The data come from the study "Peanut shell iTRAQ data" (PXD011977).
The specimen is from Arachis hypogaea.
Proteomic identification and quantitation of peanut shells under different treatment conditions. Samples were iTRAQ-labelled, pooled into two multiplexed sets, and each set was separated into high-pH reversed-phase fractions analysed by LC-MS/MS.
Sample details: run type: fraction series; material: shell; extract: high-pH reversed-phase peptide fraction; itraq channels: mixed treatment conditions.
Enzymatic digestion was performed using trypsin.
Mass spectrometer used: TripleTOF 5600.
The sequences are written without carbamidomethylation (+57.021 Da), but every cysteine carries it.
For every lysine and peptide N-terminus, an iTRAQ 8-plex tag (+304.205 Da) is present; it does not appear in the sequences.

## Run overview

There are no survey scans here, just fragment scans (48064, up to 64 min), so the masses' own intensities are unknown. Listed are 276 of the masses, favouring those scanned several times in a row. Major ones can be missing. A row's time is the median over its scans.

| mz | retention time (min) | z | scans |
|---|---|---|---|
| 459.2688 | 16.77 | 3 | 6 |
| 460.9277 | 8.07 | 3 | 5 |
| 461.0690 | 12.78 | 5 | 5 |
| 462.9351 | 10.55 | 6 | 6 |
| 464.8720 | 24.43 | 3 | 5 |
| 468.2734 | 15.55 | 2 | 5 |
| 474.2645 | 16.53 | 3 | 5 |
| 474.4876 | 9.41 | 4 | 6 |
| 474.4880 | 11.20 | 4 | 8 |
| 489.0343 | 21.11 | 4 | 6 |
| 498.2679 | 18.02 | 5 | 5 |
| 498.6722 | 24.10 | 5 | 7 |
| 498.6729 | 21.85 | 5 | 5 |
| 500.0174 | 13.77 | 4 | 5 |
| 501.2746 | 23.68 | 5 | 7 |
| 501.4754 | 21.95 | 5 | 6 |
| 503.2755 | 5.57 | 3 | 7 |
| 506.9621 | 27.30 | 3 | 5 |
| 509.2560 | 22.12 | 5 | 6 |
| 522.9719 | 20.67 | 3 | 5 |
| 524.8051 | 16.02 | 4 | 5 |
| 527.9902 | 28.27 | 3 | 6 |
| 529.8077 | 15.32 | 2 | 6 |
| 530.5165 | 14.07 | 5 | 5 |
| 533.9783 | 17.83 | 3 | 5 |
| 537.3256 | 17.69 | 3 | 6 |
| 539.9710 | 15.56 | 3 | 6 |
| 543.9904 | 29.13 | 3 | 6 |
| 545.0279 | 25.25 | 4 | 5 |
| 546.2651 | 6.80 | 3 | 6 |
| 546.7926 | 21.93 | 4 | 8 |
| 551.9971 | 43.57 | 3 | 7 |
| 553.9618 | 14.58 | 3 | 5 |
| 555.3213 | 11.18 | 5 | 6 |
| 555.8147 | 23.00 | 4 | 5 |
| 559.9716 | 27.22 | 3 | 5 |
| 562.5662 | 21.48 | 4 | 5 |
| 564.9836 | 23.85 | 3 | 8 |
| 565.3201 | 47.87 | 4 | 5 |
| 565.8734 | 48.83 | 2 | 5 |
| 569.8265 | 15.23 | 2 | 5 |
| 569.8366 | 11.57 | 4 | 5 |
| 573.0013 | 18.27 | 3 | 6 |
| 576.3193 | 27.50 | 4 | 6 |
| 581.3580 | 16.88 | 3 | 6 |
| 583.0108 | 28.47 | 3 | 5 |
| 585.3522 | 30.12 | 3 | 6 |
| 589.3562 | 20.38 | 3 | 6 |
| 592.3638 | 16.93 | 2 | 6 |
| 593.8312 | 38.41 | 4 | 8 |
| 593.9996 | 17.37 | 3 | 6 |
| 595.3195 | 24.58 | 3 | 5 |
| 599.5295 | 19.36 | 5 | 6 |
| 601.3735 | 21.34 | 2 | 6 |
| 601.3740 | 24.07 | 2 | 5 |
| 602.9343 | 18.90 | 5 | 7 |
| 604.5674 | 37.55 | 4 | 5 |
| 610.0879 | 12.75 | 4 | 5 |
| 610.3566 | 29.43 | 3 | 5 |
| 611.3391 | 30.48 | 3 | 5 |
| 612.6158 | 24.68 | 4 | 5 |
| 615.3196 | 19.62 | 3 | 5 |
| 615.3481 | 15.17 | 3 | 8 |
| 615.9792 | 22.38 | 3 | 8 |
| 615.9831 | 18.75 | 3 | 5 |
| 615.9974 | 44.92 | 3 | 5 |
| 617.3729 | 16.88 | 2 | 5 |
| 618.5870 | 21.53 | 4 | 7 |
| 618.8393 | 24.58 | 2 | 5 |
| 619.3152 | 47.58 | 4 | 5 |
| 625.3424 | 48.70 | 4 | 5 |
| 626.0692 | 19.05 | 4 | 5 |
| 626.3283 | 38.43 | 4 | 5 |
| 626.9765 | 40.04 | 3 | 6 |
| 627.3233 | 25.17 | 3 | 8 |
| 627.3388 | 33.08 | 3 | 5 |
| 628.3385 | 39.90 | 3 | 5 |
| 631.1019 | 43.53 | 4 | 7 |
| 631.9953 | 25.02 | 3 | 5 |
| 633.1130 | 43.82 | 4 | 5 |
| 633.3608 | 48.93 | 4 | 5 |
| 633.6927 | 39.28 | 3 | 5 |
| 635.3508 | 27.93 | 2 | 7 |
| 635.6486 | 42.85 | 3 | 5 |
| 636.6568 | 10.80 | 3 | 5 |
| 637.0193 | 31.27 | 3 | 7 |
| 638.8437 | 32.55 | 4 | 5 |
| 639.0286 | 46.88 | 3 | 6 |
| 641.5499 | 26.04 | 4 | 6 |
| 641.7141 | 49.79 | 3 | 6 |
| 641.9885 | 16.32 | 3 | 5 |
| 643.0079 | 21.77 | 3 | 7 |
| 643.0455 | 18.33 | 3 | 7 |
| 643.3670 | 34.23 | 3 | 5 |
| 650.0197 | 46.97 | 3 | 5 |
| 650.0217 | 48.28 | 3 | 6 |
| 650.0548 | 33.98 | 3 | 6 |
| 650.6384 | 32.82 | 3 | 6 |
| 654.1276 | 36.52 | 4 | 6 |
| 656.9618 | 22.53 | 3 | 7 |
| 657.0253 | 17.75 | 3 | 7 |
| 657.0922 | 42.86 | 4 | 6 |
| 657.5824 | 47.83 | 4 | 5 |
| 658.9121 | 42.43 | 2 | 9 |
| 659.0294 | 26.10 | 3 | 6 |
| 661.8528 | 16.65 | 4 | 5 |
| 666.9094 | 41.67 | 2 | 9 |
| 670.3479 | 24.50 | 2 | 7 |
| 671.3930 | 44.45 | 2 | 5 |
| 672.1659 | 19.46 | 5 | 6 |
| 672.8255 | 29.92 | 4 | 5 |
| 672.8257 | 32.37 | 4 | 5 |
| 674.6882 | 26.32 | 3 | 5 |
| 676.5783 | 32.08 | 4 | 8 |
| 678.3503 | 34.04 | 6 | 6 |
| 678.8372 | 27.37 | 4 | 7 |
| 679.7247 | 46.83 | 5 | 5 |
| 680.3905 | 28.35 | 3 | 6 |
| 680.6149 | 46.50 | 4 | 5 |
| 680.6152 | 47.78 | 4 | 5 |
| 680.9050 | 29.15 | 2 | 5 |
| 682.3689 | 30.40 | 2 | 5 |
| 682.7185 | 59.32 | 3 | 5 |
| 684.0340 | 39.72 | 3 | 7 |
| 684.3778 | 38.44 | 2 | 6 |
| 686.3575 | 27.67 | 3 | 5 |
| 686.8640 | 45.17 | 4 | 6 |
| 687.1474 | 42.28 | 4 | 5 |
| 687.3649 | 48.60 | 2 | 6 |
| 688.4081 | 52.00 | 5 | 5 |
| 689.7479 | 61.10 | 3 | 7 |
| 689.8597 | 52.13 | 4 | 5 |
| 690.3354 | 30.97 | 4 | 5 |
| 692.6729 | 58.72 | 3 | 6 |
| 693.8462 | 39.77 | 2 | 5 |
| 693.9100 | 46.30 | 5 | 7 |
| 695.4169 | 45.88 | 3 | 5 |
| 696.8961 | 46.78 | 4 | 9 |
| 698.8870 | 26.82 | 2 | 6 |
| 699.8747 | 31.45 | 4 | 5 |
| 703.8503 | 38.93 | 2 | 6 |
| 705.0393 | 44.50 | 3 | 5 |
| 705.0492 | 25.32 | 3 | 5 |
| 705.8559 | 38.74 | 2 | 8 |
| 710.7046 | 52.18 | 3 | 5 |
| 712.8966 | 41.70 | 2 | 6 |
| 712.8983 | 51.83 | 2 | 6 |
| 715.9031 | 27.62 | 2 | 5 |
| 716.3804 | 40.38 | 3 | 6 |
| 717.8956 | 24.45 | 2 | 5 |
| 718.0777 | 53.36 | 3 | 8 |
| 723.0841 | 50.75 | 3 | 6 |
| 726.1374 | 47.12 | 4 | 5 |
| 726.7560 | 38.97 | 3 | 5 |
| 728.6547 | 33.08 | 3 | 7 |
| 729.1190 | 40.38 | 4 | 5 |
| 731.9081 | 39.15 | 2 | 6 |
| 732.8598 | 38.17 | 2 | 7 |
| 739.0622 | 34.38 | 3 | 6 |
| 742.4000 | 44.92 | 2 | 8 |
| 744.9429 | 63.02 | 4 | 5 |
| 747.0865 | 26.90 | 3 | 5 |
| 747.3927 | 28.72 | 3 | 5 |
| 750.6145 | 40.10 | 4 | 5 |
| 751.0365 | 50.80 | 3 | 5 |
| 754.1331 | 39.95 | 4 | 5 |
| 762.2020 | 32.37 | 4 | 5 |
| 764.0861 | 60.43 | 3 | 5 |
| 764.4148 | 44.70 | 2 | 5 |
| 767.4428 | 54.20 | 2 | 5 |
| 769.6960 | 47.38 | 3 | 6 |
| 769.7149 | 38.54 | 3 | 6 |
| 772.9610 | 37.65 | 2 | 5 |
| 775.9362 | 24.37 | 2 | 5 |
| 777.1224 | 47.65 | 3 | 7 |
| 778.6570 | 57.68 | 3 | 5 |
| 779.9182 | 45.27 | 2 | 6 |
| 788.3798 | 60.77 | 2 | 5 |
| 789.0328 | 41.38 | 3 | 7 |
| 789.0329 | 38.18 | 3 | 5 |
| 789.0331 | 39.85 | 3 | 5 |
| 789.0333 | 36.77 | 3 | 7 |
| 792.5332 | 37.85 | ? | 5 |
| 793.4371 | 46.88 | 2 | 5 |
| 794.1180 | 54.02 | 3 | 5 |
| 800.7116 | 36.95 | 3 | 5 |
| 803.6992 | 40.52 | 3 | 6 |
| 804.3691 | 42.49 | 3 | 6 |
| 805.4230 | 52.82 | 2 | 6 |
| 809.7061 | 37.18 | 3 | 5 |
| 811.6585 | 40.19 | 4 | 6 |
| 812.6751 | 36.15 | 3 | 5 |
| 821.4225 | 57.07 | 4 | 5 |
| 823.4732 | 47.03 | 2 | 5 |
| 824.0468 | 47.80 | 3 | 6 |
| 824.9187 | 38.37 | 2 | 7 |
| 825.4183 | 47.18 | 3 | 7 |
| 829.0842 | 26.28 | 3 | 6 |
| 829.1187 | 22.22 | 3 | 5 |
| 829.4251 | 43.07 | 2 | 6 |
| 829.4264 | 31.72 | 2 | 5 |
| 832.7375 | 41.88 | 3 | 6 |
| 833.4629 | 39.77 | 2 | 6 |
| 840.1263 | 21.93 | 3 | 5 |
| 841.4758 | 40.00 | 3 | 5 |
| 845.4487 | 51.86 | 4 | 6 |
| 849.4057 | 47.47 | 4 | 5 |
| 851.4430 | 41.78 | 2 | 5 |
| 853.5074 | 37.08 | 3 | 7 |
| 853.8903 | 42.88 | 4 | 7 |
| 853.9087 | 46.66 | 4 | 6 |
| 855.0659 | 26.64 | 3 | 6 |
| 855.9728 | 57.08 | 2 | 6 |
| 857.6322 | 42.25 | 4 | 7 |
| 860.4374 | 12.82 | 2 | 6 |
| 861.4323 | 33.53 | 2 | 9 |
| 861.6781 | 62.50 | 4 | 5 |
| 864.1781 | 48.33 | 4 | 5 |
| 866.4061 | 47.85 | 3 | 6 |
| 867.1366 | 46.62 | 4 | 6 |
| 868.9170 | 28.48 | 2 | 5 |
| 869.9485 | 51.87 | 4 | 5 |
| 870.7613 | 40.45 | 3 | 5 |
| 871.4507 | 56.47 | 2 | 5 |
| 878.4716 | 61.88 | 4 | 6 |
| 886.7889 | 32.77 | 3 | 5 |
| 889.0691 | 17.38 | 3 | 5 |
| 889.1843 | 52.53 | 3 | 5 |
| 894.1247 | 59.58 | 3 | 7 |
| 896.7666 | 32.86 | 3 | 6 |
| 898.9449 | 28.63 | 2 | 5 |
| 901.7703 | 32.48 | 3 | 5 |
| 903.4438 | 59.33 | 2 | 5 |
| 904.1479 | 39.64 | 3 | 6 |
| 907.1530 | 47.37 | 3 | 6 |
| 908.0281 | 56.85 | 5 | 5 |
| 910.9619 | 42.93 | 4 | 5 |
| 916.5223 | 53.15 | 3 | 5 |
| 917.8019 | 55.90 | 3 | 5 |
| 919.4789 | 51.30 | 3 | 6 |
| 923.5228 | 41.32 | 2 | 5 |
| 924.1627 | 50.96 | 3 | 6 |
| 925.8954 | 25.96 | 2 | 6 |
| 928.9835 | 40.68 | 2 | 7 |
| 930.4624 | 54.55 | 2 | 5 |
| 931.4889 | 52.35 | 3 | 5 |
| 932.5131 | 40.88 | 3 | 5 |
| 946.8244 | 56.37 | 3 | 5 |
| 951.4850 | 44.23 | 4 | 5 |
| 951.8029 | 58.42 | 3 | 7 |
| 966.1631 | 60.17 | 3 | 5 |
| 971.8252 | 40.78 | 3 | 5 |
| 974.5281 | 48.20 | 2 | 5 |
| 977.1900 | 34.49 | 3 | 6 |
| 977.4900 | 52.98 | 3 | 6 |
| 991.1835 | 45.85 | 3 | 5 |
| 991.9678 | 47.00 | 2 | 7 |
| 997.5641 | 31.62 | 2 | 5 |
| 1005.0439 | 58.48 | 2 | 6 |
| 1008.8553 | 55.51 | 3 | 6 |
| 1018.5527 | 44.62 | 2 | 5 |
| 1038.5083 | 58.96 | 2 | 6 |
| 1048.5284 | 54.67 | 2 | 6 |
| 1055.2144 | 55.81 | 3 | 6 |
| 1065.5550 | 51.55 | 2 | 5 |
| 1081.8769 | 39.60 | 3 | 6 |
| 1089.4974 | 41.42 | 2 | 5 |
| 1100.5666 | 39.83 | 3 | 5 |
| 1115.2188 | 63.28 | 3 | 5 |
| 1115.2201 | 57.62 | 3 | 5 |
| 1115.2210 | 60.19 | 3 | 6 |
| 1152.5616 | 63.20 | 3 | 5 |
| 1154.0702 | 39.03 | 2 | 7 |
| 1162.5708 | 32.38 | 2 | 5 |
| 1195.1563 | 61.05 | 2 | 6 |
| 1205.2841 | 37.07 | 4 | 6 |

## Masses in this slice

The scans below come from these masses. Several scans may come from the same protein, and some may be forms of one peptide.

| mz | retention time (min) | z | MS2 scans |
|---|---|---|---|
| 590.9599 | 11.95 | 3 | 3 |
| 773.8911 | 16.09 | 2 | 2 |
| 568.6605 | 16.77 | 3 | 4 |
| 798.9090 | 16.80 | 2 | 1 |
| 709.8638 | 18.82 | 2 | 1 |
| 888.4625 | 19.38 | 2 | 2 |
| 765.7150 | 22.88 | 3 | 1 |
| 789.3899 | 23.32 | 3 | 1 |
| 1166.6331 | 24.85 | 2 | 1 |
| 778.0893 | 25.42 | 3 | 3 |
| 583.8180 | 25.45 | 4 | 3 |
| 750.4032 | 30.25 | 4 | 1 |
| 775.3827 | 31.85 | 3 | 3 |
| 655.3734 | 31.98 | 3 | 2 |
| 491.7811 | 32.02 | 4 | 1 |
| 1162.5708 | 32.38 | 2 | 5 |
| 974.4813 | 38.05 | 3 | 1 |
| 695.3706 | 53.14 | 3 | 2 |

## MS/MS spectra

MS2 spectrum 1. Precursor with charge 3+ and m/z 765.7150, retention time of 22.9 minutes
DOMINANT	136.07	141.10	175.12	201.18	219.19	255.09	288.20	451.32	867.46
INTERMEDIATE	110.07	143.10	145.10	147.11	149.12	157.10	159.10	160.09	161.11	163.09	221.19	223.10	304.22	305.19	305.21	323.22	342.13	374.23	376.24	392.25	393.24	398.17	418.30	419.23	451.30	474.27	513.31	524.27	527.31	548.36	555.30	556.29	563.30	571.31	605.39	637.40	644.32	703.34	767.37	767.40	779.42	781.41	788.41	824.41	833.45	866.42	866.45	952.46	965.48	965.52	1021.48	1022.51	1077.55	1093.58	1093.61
Ions assigned: 136.07 -> immonium Y, 175.12 -> y1, 288.20 -> y2, 305.21 -> cleaved tag, 392.25 -> b1, 398.17 -> internal PDGQ, 527.31 -> a2, 555.30 -> b2, 767.40 -> b4, 824.41 -> b5, 866.42 -> y7, 952.46 -> b6, 965.52 -> y8, 1021.48 -> b7-H2O, 1093.58 -> y9
Proposed peptide: SYPDGQSYQVSYNVDLR (confidence 99%)

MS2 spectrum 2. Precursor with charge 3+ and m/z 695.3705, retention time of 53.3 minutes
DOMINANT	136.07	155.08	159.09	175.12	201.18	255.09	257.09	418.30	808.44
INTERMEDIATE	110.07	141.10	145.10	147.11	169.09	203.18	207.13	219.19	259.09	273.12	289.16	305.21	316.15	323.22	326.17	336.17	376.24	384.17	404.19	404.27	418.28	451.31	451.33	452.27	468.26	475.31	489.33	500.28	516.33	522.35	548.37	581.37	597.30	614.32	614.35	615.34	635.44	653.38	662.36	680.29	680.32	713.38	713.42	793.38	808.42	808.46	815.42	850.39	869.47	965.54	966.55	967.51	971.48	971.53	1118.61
Ions assigned: 136.07 -> immonium Y, 175.12 -> y1, 273.12 -> y2-NH3, 326.17 -> internal PLD, 418.30 -> b1, 489.33 -> b2, 500.28 -> y4, 597.30 -> y5-NH3, 614.32 -> y5, 713.38 -> y6, 808.44 -> b5, 869.47 -> y8, 966.55 -> y9, 971.53 -> b6
Proposed peptide: LAFGDYFPGVVNPLDR (confidence 99%)

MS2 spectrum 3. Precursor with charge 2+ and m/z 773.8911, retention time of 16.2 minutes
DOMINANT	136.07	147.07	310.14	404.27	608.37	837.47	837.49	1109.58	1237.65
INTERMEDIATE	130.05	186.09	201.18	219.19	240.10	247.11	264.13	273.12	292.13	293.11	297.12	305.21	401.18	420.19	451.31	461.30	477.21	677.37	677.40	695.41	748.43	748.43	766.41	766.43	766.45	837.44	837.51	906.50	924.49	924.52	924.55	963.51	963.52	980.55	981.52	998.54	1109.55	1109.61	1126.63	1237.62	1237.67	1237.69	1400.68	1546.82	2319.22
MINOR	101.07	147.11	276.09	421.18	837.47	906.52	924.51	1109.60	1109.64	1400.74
Ions assigned: 101.07 -> immonium Q, 130.05 -> y1-NH3, 136.07 -> immonium Y, 147.07 -> y1, 186.09 -> internal GQ, 273.12 -> internal SGQ, 292.13 -> y2-H2O, 293.11 -> y2-NH3, 305.21 -> cleaved tag, 310.14 -> y2, 401.18 -> internal SGQQ, 404.27 -> b1, 421.18 -> y3-NH3, 461.30 -> b2, 608.37 -> b3, 677.40 -> b4-H2O, 695.41 -> b4, 748.43 -> b5-H2O, 766.43 -> b5, 837.47 -> b6, 906.50 -> b7-H2O, 924.51 -> b7, 963.52 -> b8-H2O, 981.52 -> b8, 1109.58 -> b9, 1237.65 -> b10, 1400.68 -> b11
Proposed peptide: VGFSAASGQQYQ (confidence 99%)

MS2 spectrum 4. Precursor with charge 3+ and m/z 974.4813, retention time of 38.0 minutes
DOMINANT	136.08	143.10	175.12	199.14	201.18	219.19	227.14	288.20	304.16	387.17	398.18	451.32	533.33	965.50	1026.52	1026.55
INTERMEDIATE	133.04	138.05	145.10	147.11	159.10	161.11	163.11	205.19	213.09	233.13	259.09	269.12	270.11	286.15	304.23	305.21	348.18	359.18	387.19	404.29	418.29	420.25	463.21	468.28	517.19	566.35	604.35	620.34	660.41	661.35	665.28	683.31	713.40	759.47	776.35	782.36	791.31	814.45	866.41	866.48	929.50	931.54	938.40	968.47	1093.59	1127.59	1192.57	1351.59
Compared with scan 1, the neutral mass is about 626.30 Da heavier. Recurring here: scan 1's y1, y2 and y8.
Ions assigned: 136.08 -> immonium Y, 175.12 -> y1, 288.20 -> y2, 305.21 -> cleaved tag, 759.47 -> b4, 931.54 -> b6, 965.50 -> y8, 968.47 -> prec-H2O³⁺
Proposed peptide: NLQVTASYPDGQSYQVSYNVDLR (confidence 60%)

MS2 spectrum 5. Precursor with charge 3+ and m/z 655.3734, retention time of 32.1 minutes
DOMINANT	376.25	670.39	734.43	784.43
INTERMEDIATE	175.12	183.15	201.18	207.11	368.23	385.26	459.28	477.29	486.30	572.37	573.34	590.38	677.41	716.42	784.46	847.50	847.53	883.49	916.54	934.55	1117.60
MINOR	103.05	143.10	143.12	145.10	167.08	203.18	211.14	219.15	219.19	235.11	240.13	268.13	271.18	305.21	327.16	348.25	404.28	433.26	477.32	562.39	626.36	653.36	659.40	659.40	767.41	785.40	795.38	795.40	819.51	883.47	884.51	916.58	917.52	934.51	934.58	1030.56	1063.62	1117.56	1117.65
Ions assigned: 175.12 -> y1, 183.15 -> internal PI-CO, 211.14 -> internal PI, 271.18 -> y2-NH3, 305.21 -> cleaved tag, 348.25 -> a1, 368.23 -> y3-NH3, 376.25 -> b1, 385.26 -> y3, 459.28 -> b2-H2O, 477.29 -> b2, 486.30 -> y4, 562.39 -> a3, 572.37 -> b3-H2O, 573.34 -> y5, 590.38 -> b3, 653.36 -> y6-NH3, 659.40 -> b4-H2O, 670.39 -> y6, 677.41 -> b4, 716.42 -> b5-H2O, 734.43 -> b5, 767.41 -> y7-NH3, 784.43 -> y7, 847.53 -> b6, 883.49 -> y8, 916.54 -> b7-H2O, 934.55 -> b7, 1030.56 -> y9, 1063.62 -> b8-H2O, 1117.60 -> y10
Proposed peptide: ATLSGISFVNPSTPIR (confidence 99%)

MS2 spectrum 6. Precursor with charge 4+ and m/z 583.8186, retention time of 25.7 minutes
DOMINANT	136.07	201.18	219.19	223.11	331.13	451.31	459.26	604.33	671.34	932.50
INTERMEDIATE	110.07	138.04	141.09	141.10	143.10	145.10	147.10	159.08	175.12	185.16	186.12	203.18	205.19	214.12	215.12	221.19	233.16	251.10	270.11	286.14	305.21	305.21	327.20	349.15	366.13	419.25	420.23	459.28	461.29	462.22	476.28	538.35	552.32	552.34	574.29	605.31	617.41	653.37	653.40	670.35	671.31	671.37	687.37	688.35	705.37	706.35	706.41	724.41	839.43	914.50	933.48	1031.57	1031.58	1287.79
Ions assigned: 136.07 -> immonium Y, 305.21 -> cleaved tag, 327.20 -> y3²⁺, 419.25 -> b1, 451.31 -> y1, 476.28 -> b2, 538.35 -> y2, 604.33 -> b3, 653.37 -> y3, 687.37 -> b4-H2O, 688.35 -> b4-NH3, 705.37 -> b4, 706.41 -> y4-H2O, 724.41 -> y4, 839.43 -> y5, 914.50 -> b6-H2O, 932.50 -> b6, 1031.58 -> b7
Proposed peptide: NGQTLNVLVSYDAN(+0.98)SK (confidence 99%)

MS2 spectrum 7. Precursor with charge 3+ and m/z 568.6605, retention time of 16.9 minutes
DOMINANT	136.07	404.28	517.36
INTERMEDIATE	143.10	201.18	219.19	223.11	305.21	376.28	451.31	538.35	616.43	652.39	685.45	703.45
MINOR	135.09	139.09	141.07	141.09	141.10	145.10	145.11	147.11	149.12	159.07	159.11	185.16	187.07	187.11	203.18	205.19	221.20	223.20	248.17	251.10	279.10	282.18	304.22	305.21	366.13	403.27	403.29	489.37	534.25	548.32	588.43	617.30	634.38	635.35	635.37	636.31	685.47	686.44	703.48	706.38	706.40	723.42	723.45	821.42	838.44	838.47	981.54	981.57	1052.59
Ions assigned: 136.07 -> immonium Y, 159.07 -> internal DA-CO, 159.11 -> internal VS-CO, 187.07 -> internal DA, 187.11 -> internal VS, 223.11 -> internal SY-CO, 251.10 -> internal SY, 279.10 -> internal YD, 305.21 -> cleaved tag, 366.13 -> internal SYD, 376.28 -> a1, 404.28 -> b1, 451.31 -> y1, 489.37 -> a2, 517.36 -> b2, 538.35 -> y2, 588.43 -> a3, 616.43 -> b3, 634.38 -> y3-H2O, 635.37 -> y3-NH3, 652.39 -> y3, 685.45 -> b4-H2O, 703.45 -> b4, 706.40 -> y4-NH3, 723.42 -> y4, 821.42 -> y5-NH3, 838.44 -> y5, 981.57 -> b6, 1052.59 -> b7
Proposed peptide: VLVSYDANSK (confidence 99%)

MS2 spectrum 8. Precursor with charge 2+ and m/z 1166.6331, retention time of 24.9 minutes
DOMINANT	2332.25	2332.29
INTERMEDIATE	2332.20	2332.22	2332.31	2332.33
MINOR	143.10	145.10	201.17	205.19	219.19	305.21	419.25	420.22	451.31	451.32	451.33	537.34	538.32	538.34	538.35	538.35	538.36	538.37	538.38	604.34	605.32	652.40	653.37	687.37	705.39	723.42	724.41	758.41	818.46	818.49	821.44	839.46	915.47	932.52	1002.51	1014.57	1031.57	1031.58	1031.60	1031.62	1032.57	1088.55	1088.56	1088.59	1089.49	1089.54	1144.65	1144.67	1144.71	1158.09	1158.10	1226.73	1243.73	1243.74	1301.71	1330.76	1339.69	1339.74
The same neutral mass as scan 6, at another charge. Shared peaks include that scan's b3, b4, b6, b7, y1, y2, y3 and y4.
Ions assigned: 305.21 -> cleaved tag, 419.25 -> b1, 451.31 -> y1, 538.35 -> y2, 604.34 -> b3, 653.37 -> y3, 687.37 -> b4-H2O, 705.39 -> b4, 724.41 -> y4, 818.46 -> b5, 821.44 -> y5-H2O, 915.47 -> b6-NH3, 932.52 -> b6, 1002.51 -> y6, 1014.57 -> b7-NH3, 1031.58 -> b7, 1089.54 -> y7, 1144.67 -> b8, 1158.10 -> prec-NH3²⁺, 1243.73 -> b9, 1301.71 -> y9, 1330.76 -> b10, 2332.25 -> prec
Proposed peptide: NGQTLNVLVSYDAN(+0.98)SK (confidence 98%)

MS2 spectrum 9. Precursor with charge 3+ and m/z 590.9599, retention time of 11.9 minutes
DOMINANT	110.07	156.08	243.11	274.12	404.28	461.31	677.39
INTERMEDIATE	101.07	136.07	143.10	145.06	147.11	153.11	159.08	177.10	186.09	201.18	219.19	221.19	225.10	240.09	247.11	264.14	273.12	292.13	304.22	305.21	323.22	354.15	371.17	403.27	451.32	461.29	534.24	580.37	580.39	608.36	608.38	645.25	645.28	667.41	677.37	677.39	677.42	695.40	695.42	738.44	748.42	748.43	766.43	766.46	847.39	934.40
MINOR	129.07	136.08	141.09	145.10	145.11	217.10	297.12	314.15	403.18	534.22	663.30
Against scan 3, this peptide measures about 224.09 Da heavier. Recurring here: that scan's b1, b2, b3, b4 and b5. Moved by the same mass: that scan's y1 to 371.17 (y3 here), y2 to 534.24 (y4 here).
Ions assigned: 101.07 -> immonium Q, 110.07 -> immonium H, 136.07 -> immonium Y, 156.08 -> y1, 159.08 -> internal SA, 186.09 -> y3²⁺, 225.10 -> y2-H2O, 243.11 -> y2, 273.12 -> internal SGQ, 305.21 -> cleaved tag, 314.15 -> internal GQQ, 371.17 -> y3, 404.28 -> b1, 461.31 -> b2, 534.24 -> y4, 580.37 -> a3, 608.38 -> b3, 645.25 -> y5-NH3, 677.39 -> b4-H2O, 695.40 -> b4, 738.44 -> a5, 748.43 -> b5-H2O, 766.43 -> b5, 934.40 -> y8
Proposed peptide: VGFSAASGQQYQSH (confidence 99%)

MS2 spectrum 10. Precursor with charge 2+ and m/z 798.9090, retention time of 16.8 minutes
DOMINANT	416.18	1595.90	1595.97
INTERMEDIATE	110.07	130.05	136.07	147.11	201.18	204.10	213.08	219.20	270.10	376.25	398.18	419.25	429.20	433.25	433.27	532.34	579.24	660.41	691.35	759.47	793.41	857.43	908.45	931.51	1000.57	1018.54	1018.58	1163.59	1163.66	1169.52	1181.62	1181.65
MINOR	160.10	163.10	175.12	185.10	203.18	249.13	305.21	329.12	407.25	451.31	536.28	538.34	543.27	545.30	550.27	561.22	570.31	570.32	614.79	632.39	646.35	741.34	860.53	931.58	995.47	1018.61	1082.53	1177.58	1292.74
Ions assigned: 130.05 -> y1-NH3, 136.07 -> immonium Y, 204.10 -> y2, 416.18 -> y4, 419.25 -> b1, 532.34 -> b2, 561.22 -> y5-H2O, 579.24 -> y5, 660.41 -> b3, 759.47 -> b4, 860.53 -> b5, 1000.57 -> b7-H2O, 1018.58 -> b7, 1181.65 -> b8
Proposed peptide: NLQVTASYPDGQ (confidence 99%)

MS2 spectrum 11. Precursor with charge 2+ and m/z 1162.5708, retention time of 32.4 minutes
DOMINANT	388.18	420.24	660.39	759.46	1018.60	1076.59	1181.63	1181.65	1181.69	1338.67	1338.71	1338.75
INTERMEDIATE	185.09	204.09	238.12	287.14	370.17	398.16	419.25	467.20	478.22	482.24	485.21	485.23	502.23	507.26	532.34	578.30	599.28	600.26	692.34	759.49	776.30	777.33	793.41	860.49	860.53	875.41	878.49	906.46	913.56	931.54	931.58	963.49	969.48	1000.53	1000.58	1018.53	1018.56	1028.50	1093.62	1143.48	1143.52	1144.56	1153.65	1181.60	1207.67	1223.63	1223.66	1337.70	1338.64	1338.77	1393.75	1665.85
Against scan 10, this peptide measures about 727.32 Da heavier. The peaks in common include that scan's b1, b2, b5, b7 and b8.
Ions assigned: 398.16 -> internal PDGQ, 419.25 -> b1, 478.22 -> y4-H2O, 532.34 -> b2, 660.39 -> b3, 759.46 -> b4, 860.53 -> b5, 931.54 -> b6, 1000.58 -> b7-H2O, 1018.56 -> b7, 1143.48 -> y10, 1153.65 -> a8, 1181.65 -> b8, 1393.75 -> b10, 1665.85 -> b13
Proposed peptide: NLQVTASYPDGQSYQVSY (confidence 99%)

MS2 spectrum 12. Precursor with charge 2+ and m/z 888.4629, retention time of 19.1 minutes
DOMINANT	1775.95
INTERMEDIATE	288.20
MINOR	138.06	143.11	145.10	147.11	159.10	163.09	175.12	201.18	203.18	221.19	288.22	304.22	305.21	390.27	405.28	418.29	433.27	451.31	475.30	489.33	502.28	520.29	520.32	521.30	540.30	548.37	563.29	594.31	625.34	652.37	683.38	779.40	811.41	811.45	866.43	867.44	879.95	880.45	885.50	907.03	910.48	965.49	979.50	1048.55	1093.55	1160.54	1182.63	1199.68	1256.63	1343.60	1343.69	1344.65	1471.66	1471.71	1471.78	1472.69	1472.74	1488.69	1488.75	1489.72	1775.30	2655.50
Compared with scan 1, the neutral mass is about 519.21 Da lighter. Shared peaks include that scan's y1, y2, y7 and y9.
Ions assigned: 175.12 -> y1, 288.20 -> y2, 305.21 -> cleaved tag, 433.27 -> b1, 502.28 -> b2-H2O, 779.40 -> y6, 811.41 -> b4, 866.43 -> y7, 879.95 -> prec-NH3²⁺, 880.45 -> prec-NH3²⁺ isotope, 910.48 -> b5, 965.49 -> y8, 979.50 -> b6-H2O, 1093.55 -> y9, 1256.63 -> y10, 1471.71 -> b10-NH3, 1488.69 -> b10
Proposed peptide: QSYQVSYNVDLR (confidence 99%)

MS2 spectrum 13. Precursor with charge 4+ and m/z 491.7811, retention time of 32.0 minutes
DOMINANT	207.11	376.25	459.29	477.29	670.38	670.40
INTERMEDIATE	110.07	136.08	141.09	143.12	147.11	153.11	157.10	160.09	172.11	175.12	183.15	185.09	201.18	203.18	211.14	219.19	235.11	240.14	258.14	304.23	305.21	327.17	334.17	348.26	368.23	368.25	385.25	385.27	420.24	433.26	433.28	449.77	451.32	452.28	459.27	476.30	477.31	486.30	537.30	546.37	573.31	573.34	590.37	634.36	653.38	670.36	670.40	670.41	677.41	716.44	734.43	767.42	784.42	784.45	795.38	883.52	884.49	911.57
The same neutral mass as scan 5, at another charge and at about the same time. The peaks in common include scan 5's b4, b5, y1, y3, y4, y5, y6 and y7.
Ions assigned: 175.12 -> y1, 258.14 -> internal LSG, 305.21 -> cleaved tag, 334.17 -> internal SFV, 348.26 -> a1, 368.23 -> y3-NH3, 376.25 -> b1, 385.25 -> y3, 459.29 -> b2-H2O, 477.29 -> b2, 486.30 -> y4, 573.34 -> y5, 590.37 -> b3, 670.40 -> y6, 677.41 -> b4, 734.43 -> b5, 784.42 -> y7
Proposed peptide: ATLSGISFVNPSTPIR (confidence 99%)

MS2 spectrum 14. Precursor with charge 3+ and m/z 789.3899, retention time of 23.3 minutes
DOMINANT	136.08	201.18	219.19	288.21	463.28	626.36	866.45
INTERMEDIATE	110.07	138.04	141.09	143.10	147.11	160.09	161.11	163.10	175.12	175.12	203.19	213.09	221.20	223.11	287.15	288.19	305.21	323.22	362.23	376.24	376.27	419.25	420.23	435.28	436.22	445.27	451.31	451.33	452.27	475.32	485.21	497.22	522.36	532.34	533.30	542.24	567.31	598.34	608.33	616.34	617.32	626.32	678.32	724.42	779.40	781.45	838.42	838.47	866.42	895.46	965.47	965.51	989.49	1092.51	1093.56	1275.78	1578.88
Against scan 1, the neutral mass is about 71.02 Da heavier. Recurring here: that scan's y2, y8 and y9. Shifted by that mass: that scan's b1 to 463.28 (b2 here), b4 to 838.42 (b5 here).
Ions assigned: 136.08 -> immonium Y, 213.09 -> internal PD, 288.21 -> y2, 376.24 -> b1, 435.28 -> a2, 445.27 -> b2-H2O, 463.28 -> b2, 598.34 -> a3, 608.33 -> b3-H2O, 616.34 -> y5, 626.36 -> b3, 779.40 -> y6, 838.42 -> b5, 866.45 -> y7, 895.46 -> b6, 965.51 -> y8, 1092.51 -> b8-H2O, 1093.56 -> y9
Proposed peptide: ASYPDGQSYQVSYNVDLR (confidence 99%)

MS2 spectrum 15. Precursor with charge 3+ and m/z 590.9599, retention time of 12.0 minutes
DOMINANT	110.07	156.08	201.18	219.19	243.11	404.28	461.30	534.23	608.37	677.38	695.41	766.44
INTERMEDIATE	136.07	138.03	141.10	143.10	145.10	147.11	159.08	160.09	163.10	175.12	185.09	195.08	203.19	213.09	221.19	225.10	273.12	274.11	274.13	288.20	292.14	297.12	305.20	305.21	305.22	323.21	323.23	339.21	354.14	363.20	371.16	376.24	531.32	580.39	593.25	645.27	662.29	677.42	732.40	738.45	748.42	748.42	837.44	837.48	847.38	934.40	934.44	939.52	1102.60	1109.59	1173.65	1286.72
The same precursor as scan 9 and at about the same time. Shared peaks include scan 9's b3, b4, b5, y1, y2, y3, y4 and y8.
Ions assigned: 110.07 -> immonium H, 136.07 -> immonium Y, 156.08 -> y1, 159.08 -> internal SA, 225.10 -> y2-H2O, 243.11 -> y2, 273.12 -> internal SGQ, 354.14 -> y3-NH3, 371.16 -> y3, 404.28 -> b1, 461.30 -> b2, 534.23 -> y4, 580.39 -> a3, 608.37 -> b3, 645.27 -> y5-NH3, 662.29 -> y5, 695.41 -> b4, 748.42 -> b5-H2O, 766.44 -> b5, 837.48 -> b6, 847.38 -> y7, 934.40 -> y8, 1109.59 -> b9
Proposed peptide: VGFSAASGQQYQSH (confidence 99%)

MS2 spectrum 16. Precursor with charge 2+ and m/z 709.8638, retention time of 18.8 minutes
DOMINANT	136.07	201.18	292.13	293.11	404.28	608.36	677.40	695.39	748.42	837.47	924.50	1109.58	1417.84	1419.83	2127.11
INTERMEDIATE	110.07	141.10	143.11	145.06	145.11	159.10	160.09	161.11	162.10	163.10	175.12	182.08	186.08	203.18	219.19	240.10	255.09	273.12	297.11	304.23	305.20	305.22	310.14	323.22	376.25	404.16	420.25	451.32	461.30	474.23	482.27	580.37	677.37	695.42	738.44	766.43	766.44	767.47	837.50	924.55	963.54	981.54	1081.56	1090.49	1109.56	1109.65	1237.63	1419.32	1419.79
Against scan 3, the neutral mass is about 128.05 Da lighter. The peaks in common include scan 3's b3, b4, b5, b6, b7, b8, b9 and b10. Moved by the same mass: scan 3's y2 to 182.08 (y1 here).
Ions assigned: 136.07 -> immonium Y, 182.08 -> y1, 292.13 -> y2-H2O, 293.11 -> y2-NH3, 310.14 -> y2, 404.28 -> b1, 461.30 -> b2, 580.37 -> a3, 608.36 -> b3, 677.40 -> b4-H2O, 695.39 -> b4, 738.44 -> a5, 748.42 -> b5-H2O, 766.44 -> b5, 837.47 -> b6, 924.50 -> b7, 963.54 -> b8-H2O, 981.54 -> b8, 1109.58 -> b9, 1237.63 -> b10
Proposed peptide: VGFSAASGQQY (confidence 99%)

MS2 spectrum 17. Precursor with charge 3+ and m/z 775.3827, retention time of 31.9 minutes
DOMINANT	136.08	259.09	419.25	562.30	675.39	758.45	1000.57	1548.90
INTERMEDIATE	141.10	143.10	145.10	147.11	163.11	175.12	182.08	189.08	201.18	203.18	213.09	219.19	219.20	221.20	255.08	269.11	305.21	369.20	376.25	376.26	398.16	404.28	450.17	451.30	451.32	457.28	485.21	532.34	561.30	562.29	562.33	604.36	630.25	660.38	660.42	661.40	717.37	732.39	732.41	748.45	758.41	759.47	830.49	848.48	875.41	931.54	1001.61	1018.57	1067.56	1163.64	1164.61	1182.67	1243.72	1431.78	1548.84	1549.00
The same neutral mass as scan 11, in a different charge state. Shared peaks include that scan's b1, b2, b3, b4, b6 and b7.
Ions assigned: 136.08 -> immonium Y, 182.08 -> y1, 269.11 -> y2, 305.21 -> cleaved tag, 419.25 -> b1, 532.34 -> b2, 660.38 -> b3, 759.47 -> b4, 931.54 -> b6, 1000.57 -> b7-H2O, 1018.57 -> b7, 1163.64 -> b8-H2O, 1164.61 -> b8-NH3
Proposed peptide: NLQVTASYPDGQSYQVSY (confidence 90%)

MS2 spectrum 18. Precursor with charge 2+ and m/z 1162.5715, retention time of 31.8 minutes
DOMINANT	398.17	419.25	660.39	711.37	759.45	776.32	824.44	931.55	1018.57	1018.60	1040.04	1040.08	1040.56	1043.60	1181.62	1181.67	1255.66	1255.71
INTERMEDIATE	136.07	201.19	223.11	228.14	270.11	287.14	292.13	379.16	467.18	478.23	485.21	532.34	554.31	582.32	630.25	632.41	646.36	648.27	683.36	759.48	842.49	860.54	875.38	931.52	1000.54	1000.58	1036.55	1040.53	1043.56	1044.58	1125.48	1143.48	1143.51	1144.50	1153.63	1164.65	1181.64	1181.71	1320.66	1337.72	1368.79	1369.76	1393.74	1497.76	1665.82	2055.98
The same precursor as scan 11. The peaks in common include scan 11's b2, b3, b4, b6, b7, b8, b10 and b13.
Ions assigned: 136.07 -> immonium Y, 379.16 -> internal QSY, 398.17 -> internal PDGQ, 419.25 -> b1, 478.23 -> y4-H2O, 532.34 -> b2, 632.41 -> a3, 660.39 -> b3, 759.45 -> b4, 842.49 -> b5-H2O, 931.55 -> b6, 1000.58 -> b7-H2O, 1018.57 -> b7, 1125.48 -> y10-H2O, 1143.51 -> y10, 1181.64 -> b8, 1393.74 -> b10, 1665.82 -> b13, 2055.98 -> b16
Proposed peptide: NLQVTASYPDGQSYQVSY (confidence 90%)

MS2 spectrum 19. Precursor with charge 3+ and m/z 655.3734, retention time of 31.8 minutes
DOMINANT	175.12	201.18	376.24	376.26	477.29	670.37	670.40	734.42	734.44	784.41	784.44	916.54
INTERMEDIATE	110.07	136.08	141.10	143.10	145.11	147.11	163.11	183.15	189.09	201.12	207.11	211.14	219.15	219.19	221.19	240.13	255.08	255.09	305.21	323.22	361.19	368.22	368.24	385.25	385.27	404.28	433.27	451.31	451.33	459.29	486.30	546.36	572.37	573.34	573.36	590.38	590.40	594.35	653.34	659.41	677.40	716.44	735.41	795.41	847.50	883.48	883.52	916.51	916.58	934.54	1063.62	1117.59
Same precursor as scan 5 and at about the same time. The peaks in common include scan 5's b7, y1, y3, y4, y5, y6, y7 and y10.
Ions assigned: 175.12 -> y1, 183.15 -> internal PI-CO, 201.12 -> internal LS, 211.14 -> internal PI, 305.21 -> cleaved tag, 361.19 -> internal FVN, 368.22 -> y3-NH3, 385.25 -> y3, 459.29 -> b2-H2O, 477.29 -> b2, 486.30 -> y4, 572.37 -> b3-H2O, 573.34 -> y5, 590.38 -> b3, 653.34 -> y6-NH3, 659.41 -> b4-H2O, 670.40 -> y6, 677.40 -> b4, 716.44 -> b5-H2O, 734.44 -> b5, 735.41 -> y14-H2O²⁺, 784.44 -> y7, 847.50 -> b6, 883.52 -> y8, 916.54 -> b7-H2O, 934.54 -> b7, 1063.62 -> b8-H2O, 1117.59 -> y10
Proposed peptide: ATLSGISFVNPSTPIR (confidence 99%)

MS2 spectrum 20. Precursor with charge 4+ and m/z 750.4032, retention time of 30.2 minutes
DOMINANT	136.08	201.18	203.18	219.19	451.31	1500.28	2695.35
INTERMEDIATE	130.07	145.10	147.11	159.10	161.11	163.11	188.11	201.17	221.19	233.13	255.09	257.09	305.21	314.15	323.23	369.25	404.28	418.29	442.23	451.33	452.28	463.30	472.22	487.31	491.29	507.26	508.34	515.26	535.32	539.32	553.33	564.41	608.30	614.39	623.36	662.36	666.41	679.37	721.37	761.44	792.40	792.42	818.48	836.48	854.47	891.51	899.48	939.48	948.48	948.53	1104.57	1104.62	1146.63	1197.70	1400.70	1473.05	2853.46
Ions assigned: 136.08 -> immonium Y, 451.31 -> y1, 463.30 -> a1, 491.29 -> b1, 564.41 -> y2, 679.37 -> b3, 939.48 -> b5, 1104.57 -> b16²⁺
Proposed peptide: WTSPYLNRDAEAVREDNLLK (confidence 70%)

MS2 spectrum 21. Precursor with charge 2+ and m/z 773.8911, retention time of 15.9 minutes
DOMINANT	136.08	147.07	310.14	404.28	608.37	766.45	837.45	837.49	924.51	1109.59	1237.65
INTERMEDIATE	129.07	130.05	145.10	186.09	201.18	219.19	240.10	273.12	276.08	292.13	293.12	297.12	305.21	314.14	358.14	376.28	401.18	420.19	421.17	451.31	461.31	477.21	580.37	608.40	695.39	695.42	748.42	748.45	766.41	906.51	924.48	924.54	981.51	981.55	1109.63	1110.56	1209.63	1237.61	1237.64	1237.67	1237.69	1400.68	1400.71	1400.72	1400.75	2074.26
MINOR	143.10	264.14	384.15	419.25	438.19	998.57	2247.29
Same precursor as scan 3 and at about the same time. Shared peaks include that scan's b6, b7, b8, b9, b10, b11, y1 and y2.
Ions assigned: 129.07 -> y1-H2O, 130.05 -> y1-NH3, 136.08 -> immonium Y, 147.07 -> y1, 186.09 -> internal GQ, 273.12 -> internal SGQ, 292.13 -> y2-H2O, 293.12 -> y2-NH3, 310.14 -> y2, 314.14 -> internal GQQ, 376.28 -> a1, 401.18 -> internal SGQQ, 404.28 -> b1, 420.19 -> y3-H2O, 421.17 -> y3-NH3, 438.19 -> y3, 461.31 -> b2, 580.37 -> a3, 608.37 -> b3, 695.39 -> b4, 748.42 -> b5-H2O, 766.45 -> b5, 837.49 -> b6, 906.51 -> b7-H2O, 924.51 -> b7, 981.51 -> b8, 1109.59 -> b9, 1237.65 -> b10, 1400.71 -> b11
Proposed peptide: VGFSAASGQQYQ (confidence 99%)

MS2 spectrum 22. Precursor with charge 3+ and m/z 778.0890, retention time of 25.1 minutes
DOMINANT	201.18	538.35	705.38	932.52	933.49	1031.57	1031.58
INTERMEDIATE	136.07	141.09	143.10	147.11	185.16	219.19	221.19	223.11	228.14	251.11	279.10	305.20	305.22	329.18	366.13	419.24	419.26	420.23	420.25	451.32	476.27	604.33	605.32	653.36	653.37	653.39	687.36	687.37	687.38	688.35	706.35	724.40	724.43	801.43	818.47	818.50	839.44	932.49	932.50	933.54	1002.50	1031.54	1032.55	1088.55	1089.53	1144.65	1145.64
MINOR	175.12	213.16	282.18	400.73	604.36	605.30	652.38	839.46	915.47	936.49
The same neutral mass as scan 6, in a different charge state. The peaks in common include scan 6's b3, b4, b7, y1, y2, y3, y4 and y5.
Ions assigned: 136.07 -> immonium Y, 185.16 -> internal VL-CO, 213.16 -> internal VL, 329.18 -> internal TLN, 366.13 -> internal SYD, 419.26 -> b1, 420.23 -> y5²⁺, 451.32 -> y1, 476.27 -> b2, 538.35 -> y2, 604.33 -> b3, 653.37 -> y3, 687.37 -> b4-H2O, 688.35 -> b4-NH3, 705.38 -> b4, 724.40 -> y4, 801.43 -> b5-NH3, 818.47 -> b5, 839.44 -> y5, 915.47 -> b6-NH3, 932.52 -> b6, 1002.50 -> y6, 1031.58 -> b7, 1089.53 -> y7, 1144.65 -> b8
Proposed peptide: NGQTLNVLVSYDAN(+0.98)SK (confidence 99%)

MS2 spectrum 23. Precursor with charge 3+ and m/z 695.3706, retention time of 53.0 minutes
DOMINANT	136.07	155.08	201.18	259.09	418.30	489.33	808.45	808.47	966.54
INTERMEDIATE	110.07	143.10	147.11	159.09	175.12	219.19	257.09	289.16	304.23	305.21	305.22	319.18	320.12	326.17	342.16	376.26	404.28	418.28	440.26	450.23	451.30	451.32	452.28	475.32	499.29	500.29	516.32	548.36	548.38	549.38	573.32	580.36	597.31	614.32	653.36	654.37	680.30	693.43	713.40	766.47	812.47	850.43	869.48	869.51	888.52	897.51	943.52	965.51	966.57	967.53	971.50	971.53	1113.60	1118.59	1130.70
The same precursor as scan 2 and at about the same time. The peaks in common include scan 2's b2, b5, y1, y4, y5, y6, y8 and y9.
Ions assigned: 136.07 -> immonium Y, 175.12 -> y1, 320.12 -> internal FGD, 326.17 -> internal PLD, 418.30 -> b1, 489.33 -> b2, 500.29 -> y4, 597.31 -> y5-NH3, 614.32 -> y5, 693.43 -> b4, 713.40 -> y6, 808.45 -> b5, 812.47 -> y7, 869.48 -> y8, 943.52 -> a6, 966.54 -> y9, 971.50 -> b6, 1113.60 -> y10, 1118.59 -> b7
Proposed peptide: LAFGDYFPGVVNPLDR (confidence 99%)

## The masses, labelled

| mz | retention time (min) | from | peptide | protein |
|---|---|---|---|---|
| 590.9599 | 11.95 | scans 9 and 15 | VGFSAASGQQYQSH | Alpha-methyl-mannoside-specific lectin (Q70DJ5) |
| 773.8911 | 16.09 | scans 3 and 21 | VGFSAASGQQYQ | Alpha-methyl-mannoside-specific lectin (Q70DJ5) |
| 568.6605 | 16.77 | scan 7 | VLVSYDANSK | Alpha-methyl-mannoside-specific lectin (Q70DJ5) |
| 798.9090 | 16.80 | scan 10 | NLQVTASYPDGQ | Alpha-methyl-mannoside-specific lectin (Q70DJ5) |
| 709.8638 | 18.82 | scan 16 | VGFSAASGQQY | Alpha-methyl-mannoside-specific lectin (Q70DJ5) |
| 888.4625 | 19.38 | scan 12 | QSYQVSYNVDLR | Alpha-methyl-mannoside-specific lectin (Q70DJ5) |
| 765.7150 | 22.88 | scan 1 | SYPDGQSYQVSYNVDLR | Alpha-methyl-mannoside-specific lectin (Q70DJ5) |
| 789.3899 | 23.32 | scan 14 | ASYPDGQSYQVSYNVDLR | Alpha-methyl-mannoside-specific lectin (Q70DJ5) |
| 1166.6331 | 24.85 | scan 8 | NGQTLNVLVSYDAN(+0.98)SK | Alpha-methyl-mannoside-specific lectin (Q70DJ5) |
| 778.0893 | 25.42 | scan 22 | NGQTLNVLVSYDAN(+0.98)SK | Alpha-methyl-mannoside-specific lectin (Q70DJ5) |
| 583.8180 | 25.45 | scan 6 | NGQTLNVLVSYDAN(+0.98)SK | Alpha-methyl-mannoside-specific lectin (Q70DJ5) |
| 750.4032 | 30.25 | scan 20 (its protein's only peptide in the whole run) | WTSPYLNRDAEAVREDNLLK (uncertain) | Aminoglycoside phosphotransferase domain-containing protein (A0A444YB97), if the peptide is right (rests on one peptide) |
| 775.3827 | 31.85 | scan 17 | NLQVTASYPDGQSYQVSY | Alpha-methyl-mannoside-specific lectin (Q70DJ5) |
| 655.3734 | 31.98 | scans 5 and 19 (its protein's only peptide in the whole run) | ATLSGISFVNPSTPIR | Monocopper oxidase-like protein (A0A445ASR0) (rests on one peptide) |
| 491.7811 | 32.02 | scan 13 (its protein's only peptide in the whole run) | ATLSGISFVNPSTPIR | Monocopper oxidase-like protein (A0A445ASR0) (rests on one peptide) |
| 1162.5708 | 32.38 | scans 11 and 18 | NLQVTASYPDGQSYQVSY | Alpha-methyl-mannoside-specific lectin (Q70DJ5) |
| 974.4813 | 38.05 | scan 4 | NLQVTASYPDGQSYQVSYNVDLR (uncertain) | Alpha-methyl-mannoside-specific lectin (Q70DJ5), if the peptide is right |
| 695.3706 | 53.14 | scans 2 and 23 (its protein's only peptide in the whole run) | LAFGDYFPGVVNPLDR | Endoplasmic reticulum-Golgi intermediate compartment protein (A0A445CE87) (rests on one peptide) |

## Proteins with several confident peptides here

- Scans 1, 3, 6, 7, 8, 9, 10, 11, 12, 14, 15, 16, 17, 18, 21 and 22: 10 peptides of Alpha-methyl-mannoside-specific lectin (Q70DJ5). These scans cover residues 194-232 and 241-254 of its 280 residues. Scan 4 may belong here too.